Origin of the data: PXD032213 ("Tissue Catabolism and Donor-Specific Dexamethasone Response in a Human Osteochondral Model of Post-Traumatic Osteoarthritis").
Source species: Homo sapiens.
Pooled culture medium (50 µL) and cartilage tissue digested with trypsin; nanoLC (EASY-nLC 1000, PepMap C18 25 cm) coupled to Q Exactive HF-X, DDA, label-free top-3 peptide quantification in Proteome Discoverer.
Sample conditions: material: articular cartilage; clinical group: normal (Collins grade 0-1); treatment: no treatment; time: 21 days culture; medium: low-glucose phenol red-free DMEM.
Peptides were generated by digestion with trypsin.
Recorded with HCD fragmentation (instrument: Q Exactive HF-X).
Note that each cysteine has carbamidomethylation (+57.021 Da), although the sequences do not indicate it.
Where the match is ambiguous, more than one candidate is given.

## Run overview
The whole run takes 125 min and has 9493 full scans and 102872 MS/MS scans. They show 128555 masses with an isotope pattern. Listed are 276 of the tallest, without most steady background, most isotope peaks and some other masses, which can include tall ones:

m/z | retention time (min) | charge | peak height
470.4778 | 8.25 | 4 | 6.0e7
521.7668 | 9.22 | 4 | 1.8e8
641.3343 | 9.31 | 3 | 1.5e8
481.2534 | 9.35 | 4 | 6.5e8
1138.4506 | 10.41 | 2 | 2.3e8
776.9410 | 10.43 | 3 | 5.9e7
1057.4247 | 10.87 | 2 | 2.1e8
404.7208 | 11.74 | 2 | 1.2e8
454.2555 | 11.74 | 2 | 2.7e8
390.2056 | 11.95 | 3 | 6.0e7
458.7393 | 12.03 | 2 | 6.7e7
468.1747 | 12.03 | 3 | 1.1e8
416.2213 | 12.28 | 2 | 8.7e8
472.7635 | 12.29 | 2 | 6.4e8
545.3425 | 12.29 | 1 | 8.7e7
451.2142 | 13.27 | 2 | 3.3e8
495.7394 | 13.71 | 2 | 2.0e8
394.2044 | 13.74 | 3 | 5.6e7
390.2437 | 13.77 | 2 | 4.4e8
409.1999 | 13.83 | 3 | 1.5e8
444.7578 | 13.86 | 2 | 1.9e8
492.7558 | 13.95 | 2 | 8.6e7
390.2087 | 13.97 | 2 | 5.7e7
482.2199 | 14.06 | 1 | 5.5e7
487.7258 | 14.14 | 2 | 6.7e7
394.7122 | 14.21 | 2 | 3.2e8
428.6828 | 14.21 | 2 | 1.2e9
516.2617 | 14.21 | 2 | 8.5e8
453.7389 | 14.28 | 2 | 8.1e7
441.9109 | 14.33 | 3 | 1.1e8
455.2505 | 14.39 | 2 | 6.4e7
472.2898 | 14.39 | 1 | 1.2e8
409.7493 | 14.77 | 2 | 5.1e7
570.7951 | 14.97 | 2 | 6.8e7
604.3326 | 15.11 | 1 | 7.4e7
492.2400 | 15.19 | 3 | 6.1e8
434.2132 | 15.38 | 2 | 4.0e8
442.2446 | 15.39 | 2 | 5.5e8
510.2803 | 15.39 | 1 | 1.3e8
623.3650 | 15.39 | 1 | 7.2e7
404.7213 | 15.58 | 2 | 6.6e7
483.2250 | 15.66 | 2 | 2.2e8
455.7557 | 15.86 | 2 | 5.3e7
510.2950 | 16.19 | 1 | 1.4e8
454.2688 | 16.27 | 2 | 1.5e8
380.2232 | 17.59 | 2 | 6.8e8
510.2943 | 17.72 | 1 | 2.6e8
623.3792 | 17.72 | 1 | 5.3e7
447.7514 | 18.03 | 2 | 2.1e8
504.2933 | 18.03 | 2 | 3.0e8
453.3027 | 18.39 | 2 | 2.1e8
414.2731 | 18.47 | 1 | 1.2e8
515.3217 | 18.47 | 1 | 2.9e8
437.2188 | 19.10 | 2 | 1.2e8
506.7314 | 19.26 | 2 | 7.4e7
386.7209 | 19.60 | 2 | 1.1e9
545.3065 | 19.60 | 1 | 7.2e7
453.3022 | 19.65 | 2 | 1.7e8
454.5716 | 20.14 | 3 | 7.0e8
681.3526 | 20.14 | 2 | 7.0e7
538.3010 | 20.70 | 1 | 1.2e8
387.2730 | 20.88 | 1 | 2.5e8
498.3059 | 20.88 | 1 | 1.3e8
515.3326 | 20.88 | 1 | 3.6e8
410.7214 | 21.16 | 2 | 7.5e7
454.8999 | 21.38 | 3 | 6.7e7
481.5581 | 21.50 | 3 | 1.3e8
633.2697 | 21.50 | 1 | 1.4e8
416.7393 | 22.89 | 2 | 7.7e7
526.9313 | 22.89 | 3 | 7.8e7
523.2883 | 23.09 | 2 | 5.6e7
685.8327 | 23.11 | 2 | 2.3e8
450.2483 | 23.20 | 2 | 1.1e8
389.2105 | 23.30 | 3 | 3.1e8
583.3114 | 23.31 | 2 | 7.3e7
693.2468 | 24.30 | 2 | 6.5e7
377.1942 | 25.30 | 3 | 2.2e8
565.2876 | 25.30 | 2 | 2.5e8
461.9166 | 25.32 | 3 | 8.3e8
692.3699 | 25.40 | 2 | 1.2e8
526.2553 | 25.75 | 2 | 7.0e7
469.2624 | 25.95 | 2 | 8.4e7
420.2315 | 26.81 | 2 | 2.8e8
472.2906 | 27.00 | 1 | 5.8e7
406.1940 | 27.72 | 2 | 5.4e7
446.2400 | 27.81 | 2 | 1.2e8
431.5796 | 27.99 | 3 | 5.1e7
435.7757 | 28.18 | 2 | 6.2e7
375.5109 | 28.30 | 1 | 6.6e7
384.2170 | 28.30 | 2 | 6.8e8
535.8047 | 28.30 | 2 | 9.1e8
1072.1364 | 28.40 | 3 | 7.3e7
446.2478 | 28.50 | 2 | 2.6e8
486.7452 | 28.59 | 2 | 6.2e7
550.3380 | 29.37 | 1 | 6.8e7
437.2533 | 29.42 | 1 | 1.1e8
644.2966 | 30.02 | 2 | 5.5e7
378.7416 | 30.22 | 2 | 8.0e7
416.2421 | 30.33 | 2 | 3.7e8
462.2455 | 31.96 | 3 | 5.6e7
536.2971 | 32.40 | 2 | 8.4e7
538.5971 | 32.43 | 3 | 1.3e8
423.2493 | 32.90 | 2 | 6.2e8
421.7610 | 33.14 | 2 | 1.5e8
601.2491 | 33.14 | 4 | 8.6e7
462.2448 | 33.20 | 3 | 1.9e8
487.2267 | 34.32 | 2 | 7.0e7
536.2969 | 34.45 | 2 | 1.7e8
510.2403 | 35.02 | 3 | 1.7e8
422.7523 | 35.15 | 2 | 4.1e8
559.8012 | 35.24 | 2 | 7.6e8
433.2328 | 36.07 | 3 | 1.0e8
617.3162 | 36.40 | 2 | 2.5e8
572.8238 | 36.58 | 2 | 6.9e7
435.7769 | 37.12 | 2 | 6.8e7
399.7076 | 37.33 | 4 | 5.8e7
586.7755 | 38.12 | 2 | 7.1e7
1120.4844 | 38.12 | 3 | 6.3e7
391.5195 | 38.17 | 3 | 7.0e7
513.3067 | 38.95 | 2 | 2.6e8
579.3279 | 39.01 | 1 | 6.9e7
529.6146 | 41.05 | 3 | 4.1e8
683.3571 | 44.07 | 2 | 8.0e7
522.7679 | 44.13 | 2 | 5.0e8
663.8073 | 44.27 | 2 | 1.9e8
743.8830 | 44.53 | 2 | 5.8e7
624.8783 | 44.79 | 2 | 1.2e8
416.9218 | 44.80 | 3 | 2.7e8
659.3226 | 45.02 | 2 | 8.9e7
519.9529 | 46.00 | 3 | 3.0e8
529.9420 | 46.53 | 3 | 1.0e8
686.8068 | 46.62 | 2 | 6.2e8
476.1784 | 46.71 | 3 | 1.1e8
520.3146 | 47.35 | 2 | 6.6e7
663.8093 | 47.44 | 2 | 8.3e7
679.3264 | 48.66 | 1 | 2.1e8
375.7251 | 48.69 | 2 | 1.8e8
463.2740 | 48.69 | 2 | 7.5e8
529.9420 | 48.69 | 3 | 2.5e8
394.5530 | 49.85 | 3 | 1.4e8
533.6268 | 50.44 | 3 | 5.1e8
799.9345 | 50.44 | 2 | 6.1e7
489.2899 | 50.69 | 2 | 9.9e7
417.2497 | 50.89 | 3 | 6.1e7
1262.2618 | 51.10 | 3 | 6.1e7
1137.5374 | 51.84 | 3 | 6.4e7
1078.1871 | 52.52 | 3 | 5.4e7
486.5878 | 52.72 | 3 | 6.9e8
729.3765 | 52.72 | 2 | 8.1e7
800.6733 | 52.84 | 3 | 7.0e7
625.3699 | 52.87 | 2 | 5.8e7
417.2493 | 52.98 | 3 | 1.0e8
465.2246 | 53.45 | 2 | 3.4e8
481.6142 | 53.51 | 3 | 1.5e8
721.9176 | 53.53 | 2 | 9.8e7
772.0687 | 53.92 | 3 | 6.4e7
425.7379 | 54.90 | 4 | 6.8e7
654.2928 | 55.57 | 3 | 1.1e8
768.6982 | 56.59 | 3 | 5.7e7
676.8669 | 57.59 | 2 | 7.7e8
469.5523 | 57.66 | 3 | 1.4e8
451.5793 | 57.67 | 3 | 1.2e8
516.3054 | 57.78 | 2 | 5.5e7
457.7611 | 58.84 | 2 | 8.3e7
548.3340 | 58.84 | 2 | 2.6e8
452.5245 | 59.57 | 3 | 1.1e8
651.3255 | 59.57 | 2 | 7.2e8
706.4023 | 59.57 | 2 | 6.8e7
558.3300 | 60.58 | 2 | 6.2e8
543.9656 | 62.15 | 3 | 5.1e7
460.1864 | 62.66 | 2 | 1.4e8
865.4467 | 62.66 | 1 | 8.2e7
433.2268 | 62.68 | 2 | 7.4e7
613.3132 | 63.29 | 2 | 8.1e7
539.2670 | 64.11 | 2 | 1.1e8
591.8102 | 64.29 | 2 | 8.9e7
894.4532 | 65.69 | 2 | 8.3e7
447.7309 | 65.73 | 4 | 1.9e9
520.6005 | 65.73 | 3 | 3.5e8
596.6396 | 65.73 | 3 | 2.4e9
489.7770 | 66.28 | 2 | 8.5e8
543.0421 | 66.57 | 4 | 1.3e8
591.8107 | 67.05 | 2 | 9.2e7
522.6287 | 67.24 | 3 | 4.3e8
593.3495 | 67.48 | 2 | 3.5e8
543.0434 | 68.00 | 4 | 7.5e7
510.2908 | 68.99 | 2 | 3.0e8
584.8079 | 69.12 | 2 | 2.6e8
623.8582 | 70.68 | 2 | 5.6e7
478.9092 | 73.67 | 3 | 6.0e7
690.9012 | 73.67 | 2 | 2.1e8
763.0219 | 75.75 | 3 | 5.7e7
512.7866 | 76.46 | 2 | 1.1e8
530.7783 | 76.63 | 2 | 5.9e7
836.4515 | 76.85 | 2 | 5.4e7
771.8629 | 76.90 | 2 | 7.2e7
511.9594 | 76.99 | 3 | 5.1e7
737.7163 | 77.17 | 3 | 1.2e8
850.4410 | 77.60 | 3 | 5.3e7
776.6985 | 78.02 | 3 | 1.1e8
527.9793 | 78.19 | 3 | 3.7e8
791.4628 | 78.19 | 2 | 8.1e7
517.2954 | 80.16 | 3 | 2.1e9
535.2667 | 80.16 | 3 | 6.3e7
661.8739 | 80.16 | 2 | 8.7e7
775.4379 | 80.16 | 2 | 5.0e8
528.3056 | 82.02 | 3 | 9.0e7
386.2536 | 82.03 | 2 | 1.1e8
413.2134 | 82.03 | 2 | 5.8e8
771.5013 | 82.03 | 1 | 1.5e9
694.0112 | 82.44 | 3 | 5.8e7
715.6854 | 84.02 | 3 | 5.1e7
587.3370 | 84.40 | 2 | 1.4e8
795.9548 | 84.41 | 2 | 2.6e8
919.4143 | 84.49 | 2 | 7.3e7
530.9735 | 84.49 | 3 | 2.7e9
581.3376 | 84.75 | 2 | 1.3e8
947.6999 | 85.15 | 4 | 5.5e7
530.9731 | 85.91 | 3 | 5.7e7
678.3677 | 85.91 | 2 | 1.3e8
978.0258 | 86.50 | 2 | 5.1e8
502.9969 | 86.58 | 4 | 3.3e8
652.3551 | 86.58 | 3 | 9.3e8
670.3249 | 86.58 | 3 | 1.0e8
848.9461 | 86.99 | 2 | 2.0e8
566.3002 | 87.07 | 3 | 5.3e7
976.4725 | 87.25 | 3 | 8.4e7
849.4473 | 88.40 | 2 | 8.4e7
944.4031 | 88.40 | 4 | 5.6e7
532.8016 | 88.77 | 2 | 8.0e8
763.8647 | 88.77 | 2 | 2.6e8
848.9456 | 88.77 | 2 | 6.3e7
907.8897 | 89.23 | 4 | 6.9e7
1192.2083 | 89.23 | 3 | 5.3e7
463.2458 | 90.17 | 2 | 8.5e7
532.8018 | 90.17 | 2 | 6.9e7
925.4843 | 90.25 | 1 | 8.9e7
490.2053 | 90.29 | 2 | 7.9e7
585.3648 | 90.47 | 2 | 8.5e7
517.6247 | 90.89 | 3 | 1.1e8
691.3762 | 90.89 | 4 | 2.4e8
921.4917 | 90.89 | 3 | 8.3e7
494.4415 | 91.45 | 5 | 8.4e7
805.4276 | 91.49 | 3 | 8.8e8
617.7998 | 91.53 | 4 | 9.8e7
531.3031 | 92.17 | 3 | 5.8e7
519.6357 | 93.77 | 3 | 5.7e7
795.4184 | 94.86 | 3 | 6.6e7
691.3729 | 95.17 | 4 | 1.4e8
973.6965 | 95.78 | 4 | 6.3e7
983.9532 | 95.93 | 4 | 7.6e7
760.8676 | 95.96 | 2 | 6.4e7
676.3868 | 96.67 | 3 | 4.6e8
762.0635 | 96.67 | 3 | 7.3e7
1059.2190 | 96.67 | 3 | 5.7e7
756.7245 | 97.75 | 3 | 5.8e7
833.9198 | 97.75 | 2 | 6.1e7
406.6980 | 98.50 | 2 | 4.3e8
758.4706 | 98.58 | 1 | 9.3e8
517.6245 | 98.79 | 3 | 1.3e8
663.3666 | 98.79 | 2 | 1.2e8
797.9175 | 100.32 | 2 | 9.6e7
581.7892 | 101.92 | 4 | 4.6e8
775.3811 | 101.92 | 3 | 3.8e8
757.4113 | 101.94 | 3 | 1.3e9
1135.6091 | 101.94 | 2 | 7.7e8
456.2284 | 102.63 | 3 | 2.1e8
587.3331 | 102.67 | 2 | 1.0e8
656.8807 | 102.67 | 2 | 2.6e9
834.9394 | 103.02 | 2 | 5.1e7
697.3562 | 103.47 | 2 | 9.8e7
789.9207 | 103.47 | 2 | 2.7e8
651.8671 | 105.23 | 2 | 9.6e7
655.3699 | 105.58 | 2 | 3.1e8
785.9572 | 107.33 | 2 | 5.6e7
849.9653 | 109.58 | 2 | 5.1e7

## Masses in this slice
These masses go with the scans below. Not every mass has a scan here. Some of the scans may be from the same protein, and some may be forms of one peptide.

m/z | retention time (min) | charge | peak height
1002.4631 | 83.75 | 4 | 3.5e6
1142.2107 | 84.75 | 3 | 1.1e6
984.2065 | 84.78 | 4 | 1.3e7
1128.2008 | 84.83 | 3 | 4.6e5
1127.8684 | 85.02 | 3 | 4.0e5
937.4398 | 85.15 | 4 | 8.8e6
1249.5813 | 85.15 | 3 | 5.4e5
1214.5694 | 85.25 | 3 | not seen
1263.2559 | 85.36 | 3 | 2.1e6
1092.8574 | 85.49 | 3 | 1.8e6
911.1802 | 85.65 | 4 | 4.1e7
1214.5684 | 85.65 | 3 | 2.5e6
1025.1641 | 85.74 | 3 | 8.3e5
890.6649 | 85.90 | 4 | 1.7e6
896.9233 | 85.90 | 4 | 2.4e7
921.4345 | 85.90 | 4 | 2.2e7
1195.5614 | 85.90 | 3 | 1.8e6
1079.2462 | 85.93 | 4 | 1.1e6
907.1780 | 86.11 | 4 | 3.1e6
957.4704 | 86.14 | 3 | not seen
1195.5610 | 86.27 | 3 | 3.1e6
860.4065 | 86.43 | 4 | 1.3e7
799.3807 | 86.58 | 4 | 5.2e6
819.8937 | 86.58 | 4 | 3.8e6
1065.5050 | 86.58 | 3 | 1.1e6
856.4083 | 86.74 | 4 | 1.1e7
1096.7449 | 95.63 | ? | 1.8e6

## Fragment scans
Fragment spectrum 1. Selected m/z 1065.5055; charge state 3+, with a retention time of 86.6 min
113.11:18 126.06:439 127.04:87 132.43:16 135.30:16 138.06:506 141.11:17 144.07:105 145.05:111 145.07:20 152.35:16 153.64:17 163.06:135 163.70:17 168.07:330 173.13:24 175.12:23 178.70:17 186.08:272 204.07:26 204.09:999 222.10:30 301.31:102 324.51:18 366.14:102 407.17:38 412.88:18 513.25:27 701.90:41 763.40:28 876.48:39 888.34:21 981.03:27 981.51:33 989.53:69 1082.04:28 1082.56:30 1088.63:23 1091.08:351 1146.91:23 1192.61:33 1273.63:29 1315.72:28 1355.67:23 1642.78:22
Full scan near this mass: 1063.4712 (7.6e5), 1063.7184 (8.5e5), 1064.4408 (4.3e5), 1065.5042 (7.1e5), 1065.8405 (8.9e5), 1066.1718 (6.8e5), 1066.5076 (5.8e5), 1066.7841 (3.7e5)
Explained peaks:
y1: 175.12
y4: 513.25
y6: 763.40
y7: 876.48
y9: 1088.63
y12 2+: 701.90
oxonium HexNAc fragment: 138.06
oxonium HexNAc fragment: 144.07
oxonium HexNAc-2H2O: 168.07
oxonium HexNAc-H2O: 186.08
oxonium HexNAc: 204.09
oxonium HexHexNAc: 366.14
Y0 2+: 989.53
Y1 2+: 1091.08
Y2 2+: 1192.61
Y3 2+: 1273.63
oxonium HexNAc fragment M+1: 145.07
Best match: NSFN[Glycan:HexNAc2Hex5]ISNLLVLHLSHNR - 0.90
Source protein: Prolargin (PRELP, P51888)

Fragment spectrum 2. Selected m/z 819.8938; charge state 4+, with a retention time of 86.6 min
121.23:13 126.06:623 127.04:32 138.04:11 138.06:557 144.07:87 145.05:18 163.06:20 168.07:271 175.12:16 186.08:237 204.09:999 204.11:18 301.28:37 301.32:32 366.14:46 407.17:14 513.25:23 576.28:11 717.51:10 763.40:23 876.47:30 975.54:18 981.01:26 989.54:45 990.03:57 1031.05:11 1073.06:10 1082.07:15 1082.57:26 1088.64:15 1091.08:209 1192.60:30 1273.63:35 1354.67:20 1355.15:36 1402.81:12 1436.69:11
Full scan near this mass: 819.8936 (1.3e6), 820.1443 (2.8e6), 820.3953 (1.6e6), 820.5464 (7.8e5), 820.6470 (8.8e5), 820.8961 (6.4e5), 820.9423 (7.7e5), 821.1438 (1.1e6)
Explained peaks:
y1: 175.12
y4: 513.25
y6: 763.40
y7: 876.47
y8: 975.54
y9: 1088.64
y12: 1402.81
b5: 576.28
oxonium HexNAc fragment: 138.06
oxonium HexNAc fragment: 144.07
oxonium HexNAc-2H2O: 168.07
oxonium HexNAc-H2O: 186.08
oxonium HexNAc: 204.09
oxonium HexHexNAc: 366.14
Y0 2+: 989.54
Y1 2+: 1091.08
Y2 2+: 1192.60
Y3 2+: 1273.63
Y4 2+: 1354.67
Best match: NSFN[Glycan:HexNAc4Hex3]ISNLLVLHLSHNR - 0.90
Source protein: Prolargin (PRELP, P51888)

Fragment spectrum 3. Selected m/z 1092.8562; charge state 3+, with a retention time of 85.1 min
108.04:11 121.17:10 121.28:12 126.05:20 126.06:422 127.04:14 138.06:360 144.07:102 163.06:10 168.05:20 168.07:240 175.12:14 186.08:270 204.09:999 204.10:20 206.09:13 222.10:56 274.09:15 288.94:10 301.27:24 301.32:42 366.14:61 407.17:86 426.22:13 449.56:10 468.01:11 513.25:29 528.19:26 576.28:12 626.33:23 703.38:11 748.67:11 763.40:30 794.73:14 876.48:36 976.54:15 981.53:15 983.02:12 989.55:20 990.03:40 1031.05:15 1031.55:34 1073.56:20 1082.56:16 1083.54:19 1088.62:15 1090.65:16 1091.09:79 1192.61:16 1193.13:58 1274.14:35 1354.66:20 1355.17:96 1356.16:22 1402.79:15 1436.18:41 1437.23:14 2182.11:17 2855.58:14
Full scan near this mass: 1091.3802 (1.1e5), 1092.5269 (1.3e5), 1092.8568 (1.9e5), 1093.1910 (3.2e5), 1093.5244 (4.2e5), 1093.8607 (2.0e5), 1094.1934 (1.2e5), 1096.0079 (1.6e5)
Explained peaks:
y1: 175.12
y3: 426.22
y4: 513.25
y5: 626.33
y6: 763.40
y7: 876.48
y9: 1088.62
y12: 1402.79
b5: 576.28
oxonium HexNAc fragment: 138.06
oxonium HexNAc fragment: 144.07
oxonium HexNAc-2H2O: 168.07
oxonium HexNAc-H2O: 186.08
oxonium HexNAc: 204.09
oxonium HexHexNAc: 366.14
oxonium Hex2HexNAc: 528.19
Y0 2+: 989.55
Y1 2+: 1091.09
Y2 2+: 1192.61
Y4 2+: 1354.66
Best match: NSFN[Glycan:HexNAc4Hex3]ISNLLVLHLSHNR - 0.90
Source protein: Prolargin (PRELP, P51888)

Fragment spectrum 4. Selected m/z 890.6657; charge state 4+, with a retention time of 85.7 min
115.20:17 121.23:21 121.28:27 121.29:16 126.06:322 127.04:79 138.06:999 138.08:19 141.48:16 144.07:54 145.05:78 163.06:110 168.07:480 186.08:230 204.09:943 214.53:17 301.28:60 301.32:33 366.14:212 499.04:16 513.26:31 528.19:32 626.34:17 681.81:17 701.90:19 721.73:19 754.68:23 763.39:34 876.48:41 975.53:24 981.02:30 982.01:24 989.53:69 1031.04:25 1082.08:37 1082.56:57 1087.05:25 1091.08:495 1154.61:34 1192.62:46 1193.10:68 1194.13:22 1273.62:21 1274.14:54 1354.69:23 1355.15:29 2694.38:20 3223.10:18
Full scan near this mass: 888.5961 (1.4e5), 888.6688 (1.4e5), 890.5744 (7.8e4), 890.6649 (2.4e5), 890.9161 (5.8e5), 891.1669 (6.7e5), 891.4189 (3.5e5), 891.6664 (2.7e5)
Explained peaks:
y4: 513.26
y5: 626.34
y6: 763.39
y7: 876.48
y8: 975.53
y12 2+: 701.90
oxonium HexNAc fragment: 138.06
oxonium HexNAc fragment: 144.07
oxonium HexNAc-2H2O: 168.07
oxonium HexNAc-H2O: 186.08
oxonium HexNAc: 204.09
oxonium HexHexNAc: 366.14
oxonium Hex2HexNAc: 528.19
Y0 2+: 989.53
Y1 2+: 1091.08
Y2 2+: 1192.62
Y3 2+: 1273.62
Y4 2+: 1354.69
Best match: NSFN[Glycan:HexNAc3Hex6]ISNLLVLHLSHNR - 0.90
Source protein: Prolargin (PRELP, P51888)

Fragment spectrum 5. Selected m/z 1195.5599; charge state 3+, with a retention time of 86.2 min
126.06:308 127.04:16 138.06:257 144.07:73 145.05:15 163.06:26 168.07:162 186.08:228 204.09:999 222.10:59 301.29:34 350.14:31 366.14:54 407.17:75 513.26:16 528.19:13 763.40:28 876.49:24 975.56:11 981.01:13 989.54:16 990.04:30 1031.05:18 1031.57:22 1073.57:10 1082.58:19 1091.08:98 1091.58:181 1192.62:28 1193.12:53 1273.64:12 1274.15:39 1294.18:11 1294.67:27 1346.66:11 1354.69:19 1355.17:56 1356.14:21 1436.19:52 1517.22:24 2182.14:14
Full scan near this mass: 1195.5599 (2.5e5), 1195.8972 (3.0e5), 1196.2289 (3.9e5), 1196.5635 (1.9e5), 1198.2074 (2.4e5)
Explained peaks:
y4: 513.26
y6: 763.40
y7: 876.49
y8: 975.56
oxonium HexNAc fragment: 138.06
oxonium HexNAc fragment: 144.07
oxonium HexNAc-2H2O: 168.07
oxonium HexNAc-H2O: 186.08
oxonium HexNAc: 204.09
oxonium HexHexNAc: 366.14
oxonium Hex2HexNAc: 528.19
Y0 2+: 989.54
Y1 2+: 1091.08
Y2 2+: 1192.62
Y3 2+: 1273.64
Y4 2+: 1354.69
Y0 2+ M+1: 990.04
Y1 2+ M+1: 1091.58
Y2 2+ M+1: 1193.12
Best match: NSFNISNLLVLHLSHNR with an N-glycan of about 1607 Da, composition not settled - 0.90
Source protein: Prolargin (PRELP, P51888)

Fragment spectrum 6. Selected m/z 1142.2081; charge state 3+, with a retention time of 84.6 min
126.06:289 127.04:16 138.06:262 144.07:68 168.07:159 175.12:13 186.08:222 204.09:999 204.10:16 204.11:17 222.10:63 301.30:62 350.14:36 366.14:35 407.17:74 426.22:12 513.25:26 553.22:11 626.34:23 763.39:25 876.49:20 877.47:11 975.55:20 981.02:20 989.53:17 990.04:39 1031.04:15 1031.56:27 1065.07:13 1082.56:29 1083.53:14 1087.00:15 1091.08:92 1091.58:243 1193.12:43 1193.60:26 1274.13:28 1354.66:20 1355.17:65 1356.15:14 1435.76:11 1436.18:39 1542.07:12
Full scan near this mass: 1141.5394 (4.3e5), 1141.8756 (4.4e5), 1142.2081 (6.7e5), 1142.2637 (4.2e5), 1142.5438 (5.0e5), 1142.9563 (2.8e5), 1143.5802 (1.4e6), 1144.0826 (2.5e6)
Explained peaks:
y1: 175.12
y3: 426.22
y4: 513.25
y5: 626.34
y6: 763.39
y7: 876.49
y8: 975.55
oxonium HexNAc fragment: 138.06
oxonium HexNAc fragment: 144.07
oxonium HexNAc-2H2O: 168.07
oxonium HexNAc-H2O: 186.08
oxonium HexNAc: 204.09
oxonium HexHexNAc: 366.14
Y0 2+: 989.53
Y1 2+: 1091.08
Y4 2+: 1354.66
Best match: NSFNISNLLVLHLSHNR carrying about 1445 Da of N-glycan of unsettled composition, taking the precursor as the M+2 isotope peak - 0.90
Source protein: Prolargin (PRELP, P51888)

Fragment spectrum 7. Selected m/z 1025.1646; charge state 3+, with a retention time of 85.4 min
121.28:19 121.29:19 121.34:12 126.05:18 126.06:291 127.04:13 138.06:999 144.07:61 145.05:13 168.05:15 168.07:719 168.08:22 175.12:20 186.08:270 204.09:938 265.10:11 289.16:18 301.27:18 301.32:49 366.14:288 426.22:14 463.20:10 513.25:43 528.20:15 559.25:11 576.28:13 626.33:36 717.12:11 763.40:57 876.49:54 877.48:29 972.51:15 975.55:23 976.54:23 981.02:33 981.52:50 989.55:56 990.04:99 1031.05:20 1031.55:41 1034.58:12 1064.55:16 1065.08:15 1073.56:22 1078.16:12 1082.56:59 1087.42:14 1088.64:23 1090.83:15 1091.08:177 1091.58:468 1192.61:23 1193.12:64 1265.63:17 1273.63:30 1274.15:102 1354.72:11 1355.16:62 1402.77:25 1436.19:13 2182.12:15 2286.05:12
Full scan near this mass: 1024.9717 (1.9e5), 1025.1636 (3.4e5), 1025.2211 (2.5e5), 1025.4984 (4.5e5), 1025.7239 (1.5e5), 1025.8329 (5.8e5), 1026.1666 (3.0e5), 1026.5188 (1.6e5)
Explained peaks:
y1: 175.12
y2: 289.16
y3: 426.22
y4: 513.25
y5: 626.33
y6: 763.40
y7: 876.49
y8: 975.55
y9: 1088.64
y12: 1402.77
b4: 463.20
b5: 576.28
b5-NH3: 559.25
oxonium HexNAc fragment: 138.06
oxonium HexNAc fragment: 144.07
oxonium HexNAc-2H2O: 168.07
oxonium HexNAc-H2O: 186.08
oxonium HexNAc: 204.09
oxonium HexHexNAc: 366.14
oxonium Hex2HexNAc: 528.20
Y0 2+: 989.55
Y1 2+: 1091.08
Y2 2+: 1192.61
Y3 2+: 1273.63
y8 M+1: 976.54
Y2 2+ M+1: 1193.12
Best match: NSFN[Glycan:HexNAc3Hex3]ISNLLVLHLSHNR - 0.90
Source protein: Prolargin (PRELP, P51888)

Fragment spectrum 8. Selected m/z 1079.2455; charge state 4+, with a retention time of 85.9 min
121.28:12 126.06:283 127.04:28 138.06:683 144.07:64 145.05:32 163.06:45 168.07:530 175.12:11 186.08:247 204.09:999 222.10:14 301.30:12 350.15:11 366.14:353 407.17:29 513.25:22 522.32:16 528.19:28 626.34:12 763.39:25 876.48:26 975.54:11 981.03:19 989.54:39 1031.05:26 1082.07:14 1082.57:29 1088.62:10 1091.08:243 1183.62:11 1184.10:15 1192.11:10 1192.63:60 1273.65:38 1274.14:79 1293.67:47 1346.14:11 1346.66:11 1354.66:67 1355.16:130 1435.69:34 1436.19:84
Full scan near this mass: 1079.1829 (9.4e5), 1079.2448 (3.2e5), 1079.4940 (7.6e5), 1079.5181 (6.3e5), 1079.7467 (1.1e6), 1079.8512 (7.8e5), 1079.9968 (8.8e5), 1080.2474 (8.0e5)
Explained peaks:
y1: 175.12
y4: 513.25
y5: 626.34
y6: 763.39
y7: 876.48
y8: 975.54
y9: 1088.62
oxonium HexNAc fragment: 138.06
oxonium HexNAc fragment: 144.07
oxonium HexNAc-2H2O: 168.07
oxonium HexNAc-H2O: 186.08
oxonium HexNAc: 204.09
oxonium HexHexNAc: 366.14
oxonium Hex2HexNAc: 528.19
Y0 2+: 989.54
Y1 2+: 1091.08
Y2 2+: 1192.63
Y3 2+: 1273.65
Y4 2+: 1354.66
Y5 2+: 1435.69
Y3 2+ M+1: 1274.14
Y4 2+ M+1: 1355.16
Y5 2+ M+1: 1436.19
Best match: NSFNISNLLVLHLSHNR plus an N-glycan near 2335 Da; its composition is open, taking the precursor as the M+1 isotope peak - 0.90
Source protein: Prolargin (PRELP, P51888)

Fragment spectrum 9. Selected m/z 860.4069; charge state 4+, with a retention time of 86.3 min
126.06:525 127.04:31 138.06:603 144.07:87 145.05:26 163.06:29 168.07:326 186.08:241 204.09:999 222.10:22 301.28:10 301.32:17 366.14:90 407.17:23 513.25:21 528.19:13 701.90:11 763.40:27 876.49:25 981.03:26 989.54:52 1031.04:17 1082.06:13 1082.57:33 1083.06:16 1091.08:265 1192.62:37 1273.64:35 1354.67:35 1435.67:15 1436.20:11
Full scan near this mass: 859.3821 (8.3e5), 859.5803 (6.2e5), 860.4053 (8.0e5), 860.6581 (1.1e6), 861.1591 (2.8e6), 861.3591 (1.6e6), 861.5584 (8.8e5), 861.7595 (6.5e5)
Explained peaks:
y4: 513.25
y6: 763.40
y7: 876.49
y12 2+: 701.90
oxonium HexNAc fragment: 138.06
oxonium HexNAc fragment: 144.07
oxonium HexNAc-2H2O: 168.07
oxonium HexNAc-H2O: 186.08
oxonium HexNAc: 204.09
oxonium HexHexNAc: 366.14
oxonium Hex2HexNAc: 528.19
Y0 2+: 989.54
Y1 2+: 1091.08
Y2 2+: 1192.62
Y3 2+: 1273.64
Y4 2+: 1354.67
Y5 2+: 1435.67
Best match: NSFN[Glycan:HexNAc4Hex4]ISNLLVLHLSHNR - 0.90
Source protein: Prolargin (PRELP, P51888)

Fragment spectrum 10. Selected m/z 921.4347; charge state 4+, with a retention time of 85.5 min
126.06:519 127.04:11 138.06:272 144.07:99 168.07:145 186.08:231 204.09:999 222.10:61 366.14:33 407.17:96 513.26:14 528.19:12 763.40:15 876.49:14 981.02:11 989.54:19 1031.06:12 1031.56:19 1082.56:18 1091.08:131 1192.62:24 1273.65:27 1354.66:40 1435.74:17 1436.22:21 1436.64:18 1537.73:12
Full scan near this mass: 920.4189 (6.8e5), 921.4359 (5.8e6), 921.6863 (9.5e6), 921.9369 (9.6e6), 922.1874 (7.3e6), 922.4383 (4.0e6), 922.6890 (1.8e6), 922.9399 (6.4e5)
Explained peaks: -
Best match: none found

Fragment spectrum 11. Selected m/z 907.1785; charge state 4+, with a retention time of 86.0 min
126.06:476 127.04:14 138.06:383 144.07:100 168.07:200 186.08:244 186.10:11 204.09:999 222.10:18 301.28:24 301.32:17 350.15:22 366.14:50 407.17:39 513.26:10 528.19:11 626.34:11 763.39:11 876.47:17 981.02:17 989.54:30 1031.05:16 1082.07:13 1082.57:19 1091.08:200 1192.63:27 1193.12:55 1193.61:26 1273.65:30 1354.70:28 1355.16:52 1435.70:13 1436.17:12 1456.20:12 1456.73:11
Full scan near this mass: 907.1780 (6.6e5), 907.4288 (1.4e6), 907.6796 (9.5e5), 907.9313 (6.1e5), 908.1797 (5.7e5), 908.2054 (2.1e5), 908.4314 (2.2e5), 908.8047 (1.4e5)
Explained peaks:
y4: 513.26
y5: 626.34
y6: 763.39
y7: 876.47
oxonium HexNAc fragment: 138.06
oxonium HexNAc fragment: 144.07
oxonium HexNAc-2H2O: 168.07
oxonium HexNAc-H2O: 186.08
oxonium HexNAc: 204.09
oxonium HexHexNAc: 366.14
oxonium Hex2HexNAc: 528.19
Y0 2+: 989.54
Y1 2+: 1091.08
Y2 2+: 1192.63
Y3 2+: 1273.65
Y5 2+: 1435.70
Best match: NSFNISNLLVLHLSHNR plus an N-glycan near 1648 Da; its composition is open - 0.90
Source protein: Prolargin (PRELP, P51888)

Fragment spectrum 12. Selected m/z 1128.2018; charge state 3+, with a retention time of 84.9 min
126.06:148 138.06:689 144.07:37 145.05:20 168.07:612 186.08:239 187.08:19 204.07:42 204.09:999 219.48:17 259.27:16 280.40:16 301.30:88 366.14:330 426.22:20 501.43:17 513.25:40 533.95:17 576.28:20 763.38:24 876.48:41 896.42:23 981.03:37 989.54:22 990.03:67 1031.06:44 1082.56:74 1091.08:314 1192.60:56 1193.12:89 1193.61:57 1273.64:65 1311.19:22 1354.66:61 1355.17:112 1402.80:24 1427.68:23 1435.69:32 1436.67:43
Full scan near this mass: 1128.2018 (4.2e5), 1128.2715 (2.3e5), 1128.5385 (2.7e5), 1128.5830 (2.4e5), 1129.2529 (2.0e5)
Explained peaks:
y3: 426.22
y4: 513.25
y7: 876.48
y12: 1402.80
b5: 576.28
oxonium HexNAc fragment: 138.06
oxonium HexNAc fragment: 144.07
oxonium HexNAc-2H2O: 168.07
oxonium HexNAc-H2O: 186.08
oxonium HexNAc: 204.09
oxonium HexHexNAc: 366.14
Y0 2+: 989.54
Y1 2+: 1091.08
Y3 2+: 1273.64
Y4 2+: 1354.66
Y5 2+: 1435.69
oxonium HexNAc-H2O M+1: 187.08
Y4 2+ M+1: 1355.17
Best match: NSFNISNLLVLHLSHNR, glycosylated (about 1404 Da of glycan, composition uncertain), taking the precursor as the M+1 isotope peak - 0.90
Source protein: Prolargin (PRELP, P51888)

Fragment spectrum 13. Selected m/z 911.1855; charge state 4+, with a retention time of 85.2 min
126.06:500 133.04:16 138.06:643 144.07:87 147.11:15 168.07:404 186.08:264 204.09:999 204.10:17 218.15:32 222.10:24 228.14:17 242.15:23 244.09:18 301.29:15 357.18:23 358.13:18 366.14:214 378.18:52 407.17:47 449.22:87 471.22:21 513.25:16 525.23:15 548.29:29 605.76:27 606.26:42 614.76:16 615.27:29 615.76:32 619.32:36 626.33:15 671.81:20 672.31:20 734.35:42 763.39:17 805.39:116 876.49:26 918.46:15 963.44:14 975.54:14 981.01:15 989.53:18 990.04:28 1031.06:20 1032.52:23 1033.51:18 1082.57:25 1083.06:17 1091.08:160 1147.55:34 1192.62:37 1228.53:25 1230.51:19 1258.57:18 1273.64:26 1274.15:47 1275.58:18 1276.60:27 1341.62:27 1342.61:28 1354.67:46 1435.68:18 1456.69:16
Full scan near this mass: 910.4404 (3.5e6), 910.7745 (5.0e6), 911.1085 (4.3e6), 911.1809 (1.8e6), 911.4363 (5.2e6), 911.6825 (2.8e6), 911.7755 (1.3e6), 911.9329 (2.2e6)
Explained peaks:
y4: 513.25
y5: 626.33
y6: 763.39
y7: 876.49
y8: 975.54
oxonium HexNAc fragment: 138.06
oxonium HexNAc fragment: 144.07
oxonium HexNAc-2H2O: 168.07
oxonium HexNAc-H2O: 186.08
oxonium HexNAc: 204.09
oxonium HexHexNAc: 366.14
Y0 2+: 989.53
Y1 2+: 1091.08
Y2 2+: 1192.62
Y3 2+: 1273.64
Y4 2+: 1354.67
Y5 2+: 1435.68
internal-NI: 228.14
Y0 2+ M+1: 990.04
Y3 2+ M+1: 1274.15
Best match: NSFNISNLLVLHLSHNR carrying about 1664 Da of N-glycan of unsettled composition - 0.90
Source protein: Prolargin (PRELP, P51888)

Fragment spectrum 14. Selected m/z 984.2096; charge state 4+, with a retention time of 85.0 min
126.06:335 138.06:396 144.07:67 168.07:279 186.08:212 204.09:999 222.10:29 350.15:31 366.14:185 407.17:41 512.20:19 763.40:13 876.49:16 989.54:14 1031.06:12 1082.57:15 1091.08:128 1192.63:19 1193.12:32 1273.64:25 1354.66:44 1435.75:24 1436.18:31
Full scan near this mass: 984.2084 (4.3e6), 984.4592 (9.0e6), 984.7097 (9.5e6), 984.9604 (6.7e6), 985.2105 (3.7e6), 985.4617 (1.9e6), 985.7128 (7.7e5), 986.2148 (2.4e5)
Explained peaks: -
Best match: no reliable match

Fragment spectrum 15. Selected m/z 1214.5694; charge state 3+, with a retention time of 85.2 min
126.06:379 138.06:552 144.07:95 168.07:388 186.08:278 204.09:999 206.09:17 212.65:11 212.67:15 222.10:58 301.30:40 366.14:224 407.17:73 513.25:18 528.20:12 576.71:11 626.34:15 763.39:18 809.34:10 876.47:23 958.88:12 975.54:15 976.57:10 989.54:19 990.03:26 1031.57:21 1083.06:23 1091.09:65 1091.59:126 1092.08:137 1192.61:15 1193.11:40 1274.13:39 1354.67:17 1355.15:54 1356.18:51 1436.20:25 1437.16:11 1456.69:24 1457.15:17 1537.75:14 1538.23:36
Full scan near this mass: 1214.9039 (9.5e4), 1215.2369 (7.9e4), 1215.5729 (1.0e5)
Explained peaks:
y4: 513.25
y5: 626.34
y6: 763.39
y7: 876.47
y8: 975.54
oxonium HexNAc fragment: 138.06
oxonium HexNAc fragment: 144.07
oxonium HexNAc-2H2O: 168.07
oxonium HexNAc-H2O: 186.08
oxonium HexNAc: 204.09
oxonium HexHexNAc: 366.14
Y0 2+: 989.54
Y1 2+: 1091.09
Y2 2+: 1192.61
Y4 2+: 1354.67
Y0 2+ M+1: 990.03
Y1 2+ M+1: 1091.59
Y2 2+ M+1: 1193.11
Best match: NSFN[Glycan:HexNAc5Hex4]ISNLLVLHLSHNR - 0.90
Source protein: Prolargin (PRELP, P51888)

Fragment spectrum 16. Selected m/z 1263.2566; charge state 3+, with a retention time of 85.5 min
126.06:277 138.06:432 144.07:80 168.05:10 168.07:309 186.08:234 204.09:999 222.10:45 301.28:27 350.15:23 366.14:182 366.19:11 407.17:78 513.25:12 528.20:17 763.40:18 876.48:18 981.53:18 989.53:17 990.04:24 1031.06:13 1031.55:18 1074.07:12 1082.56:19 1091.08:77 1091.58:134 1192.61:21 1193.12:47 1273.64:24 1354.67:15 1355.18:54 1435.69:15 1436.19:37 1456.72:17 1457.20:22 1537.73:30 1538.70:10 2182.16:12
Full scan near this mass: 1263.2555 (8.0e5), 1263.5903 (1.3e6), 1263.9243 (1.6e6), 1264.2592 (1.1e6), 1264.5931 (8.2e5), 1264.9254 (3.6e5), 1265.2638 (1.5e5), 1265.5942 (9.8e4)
Explained peaks: -
Best match: no confident match

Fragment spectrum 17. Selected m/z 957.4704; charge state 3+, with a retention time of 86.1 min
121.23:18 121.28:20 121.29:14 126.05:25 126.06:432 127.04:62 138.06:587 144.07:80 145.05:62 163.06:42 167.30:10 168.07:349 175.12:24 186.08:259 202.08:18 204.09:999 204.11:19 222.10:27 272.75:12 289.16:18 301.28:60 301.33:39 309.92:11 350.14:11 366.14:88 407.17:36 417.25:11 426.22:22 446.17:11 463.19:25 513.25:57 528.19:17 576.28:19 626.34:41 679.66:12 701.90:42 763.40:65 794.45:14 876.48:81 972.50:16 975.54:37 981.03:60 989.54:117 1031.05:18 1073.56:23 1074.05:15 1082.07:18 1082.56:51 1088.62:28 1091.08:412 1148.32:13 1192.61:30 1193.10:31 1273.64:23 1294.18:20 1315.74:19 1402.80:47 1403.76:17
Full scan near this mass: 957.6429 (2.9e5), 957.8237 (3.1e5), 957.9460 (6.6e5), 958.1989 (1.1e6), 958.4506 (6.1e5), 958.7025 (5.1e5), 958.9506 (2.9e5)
Explained peaks:
y1: 175.12
y2: 289.16
y3: 426.22
y4: 513.25
y5: 626.34
y6: 763.40
y7: 876.48
y8: 975.54
y9: 1088.62
y11: 1315.74
y12: 1402.80
y12 2+: 701.90
b2: 202.08
b4: 463.19
b5: 576.28
b4-NH3: 446.17
oxonium HexNAc fragment: 138.06
oxonium HexNAc fragment: 144.07
oxonium HexNAc-2H2O: 168.07
oxonium HexNAc-H2O: 186.08
oxonium HexNAc: 204.09
oxonium HexHexNAc: 366.14
oxonium Hex2HexNAc: 528.19
Y0 2+: 989.54
Y1 2+: 1091.08
Y2 2+: 1192.61
Y3 2+: 1273.64
Best match: NSFN[Glycan:HexNAc2Hex3]ISNLLVLHLSHNR - 0.90
Source protein: Prolargin (PRELP, P51888)

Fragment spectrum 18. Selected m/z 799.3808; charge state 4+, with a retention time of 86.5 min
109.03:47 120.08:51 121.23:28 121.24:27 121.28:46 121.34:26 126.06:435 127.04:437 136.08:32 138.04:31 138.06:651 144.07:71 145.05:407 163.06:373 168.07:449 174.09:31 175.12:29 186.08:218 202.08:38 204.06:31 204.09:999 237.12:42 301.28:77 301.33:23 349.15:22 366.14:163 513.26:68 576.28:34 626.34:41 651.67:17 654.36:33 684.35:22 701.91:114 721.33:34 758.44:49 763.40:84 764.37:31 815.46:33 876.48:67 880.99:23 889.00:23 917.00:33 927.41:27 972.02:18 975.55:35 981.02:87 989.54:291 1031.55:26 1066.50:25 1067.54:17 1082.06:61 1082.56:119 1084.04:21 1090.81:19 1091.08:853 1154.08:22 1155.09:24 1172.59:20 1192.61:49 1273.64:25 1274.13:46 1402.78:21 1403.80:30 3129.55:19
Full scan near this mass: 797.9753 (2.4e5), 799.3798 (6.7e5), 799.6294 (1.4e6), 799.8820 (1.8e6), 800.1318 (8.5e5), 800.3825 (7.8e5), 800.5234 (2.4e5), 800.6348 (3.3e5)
Explained peaks:
y1: 175.12
y4: 513.26
y5: 626.34
y6: 763.40
y7: 876.48
y8: 975.55
y12: 1402.78
y12 2+: 701.91
y13 2+: 758.44
y14 2+: 815.46
y15 2+: 889.00
b2: 202.08
b3: 349.15
b5: 576.28
a2: 174.09
oxonium HexNAc fragment: 138.06
oxonium HexNAc fragment: 144.07
oxonium HexNAc-2H2O: 168.07
oxonium HexNAc-H2O: 186.08
oxonium HexNAc: 204.09
oxonium HexHexNAc: 366.14
Y0 2+: 989.54
Y1 2+: 1091.08
Y2 2+: 1192.61
Y3 2+: 1273.64
immonium F: 120.08
Y3 2+ M+1: 1274.13
Best match: NSFN[Glycan:HexNAc2Hex5]ISNLLVLHLSHNR - 0.90
Source protein: Prolargin (PRELP, P51888)

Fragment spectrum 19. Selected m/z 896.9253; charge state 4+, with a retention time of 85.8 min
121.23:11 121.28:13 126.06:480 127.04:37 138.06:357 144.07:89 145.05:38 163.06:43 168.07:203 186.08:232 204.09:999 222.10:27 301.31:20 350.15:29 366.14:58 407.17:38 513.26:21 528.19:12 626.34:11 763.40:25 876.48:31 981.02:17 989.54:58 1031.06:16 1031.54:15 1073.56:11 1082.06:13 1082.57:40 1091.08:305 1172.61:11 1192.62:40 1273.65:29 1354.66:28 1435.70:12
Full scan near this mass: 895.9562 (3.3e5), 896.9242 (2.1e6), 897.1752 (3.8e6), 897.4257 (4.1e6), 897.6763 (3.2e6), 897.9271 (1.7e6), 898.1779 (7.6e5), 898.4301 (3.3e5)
Explained peaks:
y4: 513.26
y5: 626.34
y6: 763.40
y7: 876.48
oxonium HexNAc fragment: 138.06
oxonium HexNAc fragment: 144.07
oxonium HexNAc-2H2O: 168.07
oxonium HexNAc-H2O: 186.08
oxonium HexNAc: 204.09
oxonium HexHexNAc: 366.14
oxonium Hex2HexNAc: 528.19
Y0 2+: 989.54
Y1 2+: 1091.08
Y2 2+: 1192.62
Y3 2+: 1273.65
Y4 2+: 1354.66
Y5 2+: 1435.70
Best match: NSFNISNLLVLHLSHNR with an N-glycan of about 1607 Da, composition not settled - 0.90
Source protein: Prolargin (PRELP, P51888)

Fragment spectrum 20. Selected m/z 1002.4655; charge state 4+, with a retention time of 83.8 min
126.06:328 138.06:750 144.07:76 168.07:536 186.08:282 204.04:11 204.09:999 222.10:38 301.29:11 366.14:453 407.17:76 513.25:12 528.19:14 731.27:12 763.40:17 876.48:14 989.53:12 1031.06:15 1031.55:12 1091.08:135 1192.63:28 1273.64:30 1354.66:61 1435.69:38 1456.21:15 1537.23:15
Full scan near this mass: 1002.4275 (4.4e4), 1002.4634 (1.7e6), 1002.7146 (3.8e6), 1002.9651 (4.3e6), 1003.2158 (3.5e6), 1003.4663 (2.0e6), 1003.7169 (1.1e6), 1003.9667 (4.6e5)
Explained peaks: -
Best match: none found

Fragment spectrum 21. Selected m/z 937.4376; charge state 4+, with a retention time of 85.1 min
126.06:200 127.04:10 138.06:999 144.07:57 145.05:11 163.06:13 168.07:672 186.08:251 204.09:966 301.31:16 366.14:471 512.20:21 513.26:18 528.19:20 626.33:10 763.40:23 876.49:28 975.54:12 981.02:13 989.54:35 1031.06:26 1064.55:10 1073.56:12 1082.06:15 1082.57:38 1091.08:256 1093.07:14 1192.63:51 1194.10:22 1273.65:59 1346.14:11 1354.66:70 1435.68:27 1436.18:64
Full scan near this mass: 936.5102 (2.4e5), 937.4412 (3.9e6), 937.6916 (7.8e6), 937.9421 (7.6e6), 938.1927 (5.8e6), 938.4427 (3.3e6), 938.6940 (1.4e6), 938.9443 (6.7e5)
Explained peaks:
y4: 513.26
y5: 626.33
y6: 763.40
y7: 876.49
y8: 975.54
oxonium HexNAc fragment: 138.06
oxonium HexNAc fragment: 144.07
oxonium HexNAc-2H2O: 168.07
oxonium HexNAc-H2O: 186.08
oxonium HexNAc: 204.09
oxonium HexHexNAc: 366.14
oxonium HexHexNAcFuc: 512.20
oxonium Hex2HexNAc: 528.19
Y0 2+: 989.54
Y1 2+: 1091.08
Y2 2+: 1192.63
Y3 2+: 1273.65
Y4 2+: 1354.66
Y5 2+: 1435.68
Y5 2+ M+1: 1436.18
Best match: NSFNISNLLVLHLSHNR, glycosylated (about 1769 Da of glycan, composition uncertain) - 0.90
Source protein: Prolargin (PRELP, P51888)

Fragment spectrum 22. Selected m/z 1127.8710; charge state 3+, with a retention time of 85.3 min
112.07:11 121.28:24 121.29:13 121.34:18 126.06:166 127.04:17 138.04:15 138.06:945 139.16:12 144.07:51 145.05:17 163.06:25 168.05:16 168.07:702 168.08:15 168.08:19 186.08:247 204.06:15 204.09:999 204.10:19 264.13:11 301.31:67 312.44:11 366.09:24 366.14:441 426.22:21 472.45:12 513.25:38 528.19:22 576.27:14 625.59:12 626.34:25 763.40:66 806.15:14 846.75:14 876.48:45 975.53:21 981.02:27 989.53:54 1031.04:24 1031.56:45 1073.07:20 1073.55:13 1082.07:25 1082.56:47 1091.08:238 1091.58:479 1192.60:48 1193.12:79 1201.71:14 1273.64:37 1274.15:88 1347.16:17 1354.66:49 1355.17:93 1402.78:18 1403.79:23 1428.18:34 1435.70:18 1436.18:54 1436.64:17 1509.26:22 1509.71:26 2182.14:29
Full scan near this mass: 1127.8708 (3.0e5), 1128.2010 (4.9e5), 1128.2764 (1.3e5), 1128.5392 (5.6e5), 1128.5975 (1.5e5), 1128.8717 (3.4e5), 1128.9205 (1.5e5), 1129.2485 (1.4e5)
Explained peaks:
y3: 426.22
y4: 513.25
y5: 626.34
y6: 763.40
y7: 876.48
y8: 975.53
y10: 1201.71
y12: 1402.78
b5: 576.27
oxonium HexNAc fragment: 138.06
oxonium HexNAc fragment: 144.07
oxonium HexNAc-2H2O: 168.07
oxonium HexNAc-H2O: 186.08
oxonium HexNAc: 204.09
oxonium HexHexNAc: 366.14
oxonium Hex2HexNAc: 528.19
Y0 2+: 989.53
Y1 2+: 1091.08
Y2 2+: 1192.60
Y3 2+: 1273.64
Y4 2+: 1354.66
Y5 2+: 1435.70
Y1 2+ M+1: 1091.58
Y3 2+ M+1: 1274.15
Y4 2+ M+1: 1355.17
y12 M+1: 1403.79
Best match: NSFNISNLLVLHLSHNR with an N-glycan of about 1404 Da, composition not settled - 0.90
Source protein: Prolargin (PRELP, P51888)

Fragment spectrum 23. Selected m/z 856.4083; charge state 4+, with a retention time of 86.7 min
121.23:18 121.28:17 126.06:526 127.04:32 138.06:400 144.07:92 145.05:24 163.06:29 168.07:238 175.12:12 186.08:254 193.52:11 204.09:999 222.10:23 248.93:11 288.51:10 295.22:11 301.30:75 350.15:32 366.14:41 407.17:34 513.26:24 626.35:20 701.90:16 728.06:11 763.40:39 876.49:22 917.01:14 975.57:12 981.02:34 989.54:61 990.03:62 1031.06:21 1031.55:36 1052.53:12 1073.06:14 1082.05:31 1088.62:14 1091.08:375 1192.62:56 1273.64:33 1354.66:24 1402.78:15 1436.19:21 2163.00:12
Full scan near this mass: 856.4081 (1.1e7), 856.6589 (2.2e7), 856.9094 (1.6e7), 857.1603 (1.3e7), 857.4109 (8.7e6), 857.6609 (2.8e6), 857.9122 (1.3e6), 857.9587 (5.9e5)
Explained peaks:
y1: 175.12
y4: 513.26
y5: 626.35
y6: 763.40
y7: 876.49
y9: 1088.62
y12: 1402.78
y12 2+: 701.90
oxonium HexNAc fragment: 138.06
oxonium HexNAc fragment: 144.07
oxonium HexNAc-2H2O: 168.07
oxonium HexNAc-H2O: 186.08
oxonium HexNAc: 204.09
oxonium HexHexNAc: 366.14
Y0 2+: 989.54
Y1 2+: 1091.08
Y2 2+: 1192.62
Y3 2+: 1273.64
Y4 2+: 1354.66
Best match: NSFNISNLLVLHLSHNR plus an N-glycan near 1445 Da; its composition is open - 0.90
Source protein: Prolargin (PRELP, P51888)

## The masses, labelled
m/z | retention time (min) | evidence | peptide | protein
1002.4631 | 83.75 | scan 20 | not assigned | -
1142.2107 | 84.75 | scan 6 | NSFNISNLLVLHLSHNR carrying about 1445 Da of N-glycan of unsettled composition, taking the precursor as the M+2 isotope peak | PRELP
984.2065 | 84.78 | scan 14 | not assigned | -
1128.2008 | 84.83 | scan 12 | NSFNISNLLVLHLSHNR, glycosylated (about 1404 Da of glycan, composition uncertain), taking the precursor as the M+1 isotope peak | PRELP
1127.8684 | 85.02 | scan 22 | NSFNISNLLVLHLSHNR plus an N-glycan near 1404 Da; its composition is open | PRELP
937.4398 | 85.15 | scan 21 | NSFNISNLLVLHLSHNR plus an N-glycan near 1769 Da; its composition is open | PRELP
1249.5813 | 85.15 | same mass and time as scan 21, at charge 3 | NSFNISNLLVLHLSHNR with an N-glycan of about 1769 Da, composition not settled | PRELP
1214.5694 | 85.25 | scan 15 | NSFN[Glycan:HexNAc5Hex4]ISNLLVLHLSHNR | PRELP
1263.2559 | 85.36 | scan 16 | not assigned | -
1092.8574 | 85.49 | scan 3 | NSFN[Glycan:HexNAc4Hex3]ISNLLVLHLSHNR | PRELP
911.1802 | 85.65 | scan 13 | NSFNISNLLVLHLSHNR plus an N-glycan near 1664 Da; its composition is open | PRELP
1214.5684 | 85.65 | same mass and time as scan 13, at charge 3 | NSFNISNLLVLHLSHNR with an N-glycan of about 1664 Da, composition not settled | PRELP
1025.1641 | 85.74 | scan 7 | NSFN[Glycan:HexNAc3Hex3]ISNLLVLHLSHNR | PRELP
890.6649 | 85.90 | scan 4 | NSFN[Glycan:HexNAc3Hex6]ISNLLVLHLSHNR | PRELP
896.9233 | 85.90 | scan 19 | NSFNISNLLVLHLSHNR, glycosylated (about 1607 Da of glycan, composition uncertain) | PRELP
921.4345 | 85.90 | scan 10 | not assigned | -
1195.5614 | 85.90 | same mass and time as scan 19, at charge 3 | NSFNISNLLVLHLSHNR with an N-glycan of about 1607 Da, composition not settled | PRELP
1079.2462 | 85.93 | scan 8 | NSFNISNLLVLHLSHNR, glycosylated (about 2335 Da of glycan, composition uncertain), taking the precursor as the M+1 isotope peak | PRELP
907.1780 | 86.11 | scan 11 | NSFNISNLLVLHLSHNR plus an N-glycan near 1648 Da; its composition is open | PRELP
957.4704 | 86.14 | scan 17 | NSFN[Glycan:HexNAc2Hex3]ISNLLVLHLSHNR | PRELP
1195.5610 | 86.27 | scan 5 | NSFNISNLLVLHLSHNR plus an N-glycan near 1607 Da; its composition is open | PRELP
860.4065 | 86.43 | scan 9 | NSFN[Glycan:HexNAc4Hex4]ISNLLVLHLSHNR | PRELP
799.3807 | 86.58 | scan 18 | NSFN[Glycan:HexNAc2Hex5]ISNLLVLHLSHNR | PRELP
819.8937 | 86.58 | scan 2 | NSFN[Glycan:HexNAc4Hex3]ISNLLVLHLSHNR | PRELP
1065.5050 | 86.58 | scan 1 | NSFN[Glycan:HexNAc2Hex5]ISNLLVLHLSHNR | PRELP
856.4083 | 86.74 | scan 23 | NSFNISNLLVLHLSHNR, glycosylated (about 1445 Da of glycan, composition uncertain) | PRELP
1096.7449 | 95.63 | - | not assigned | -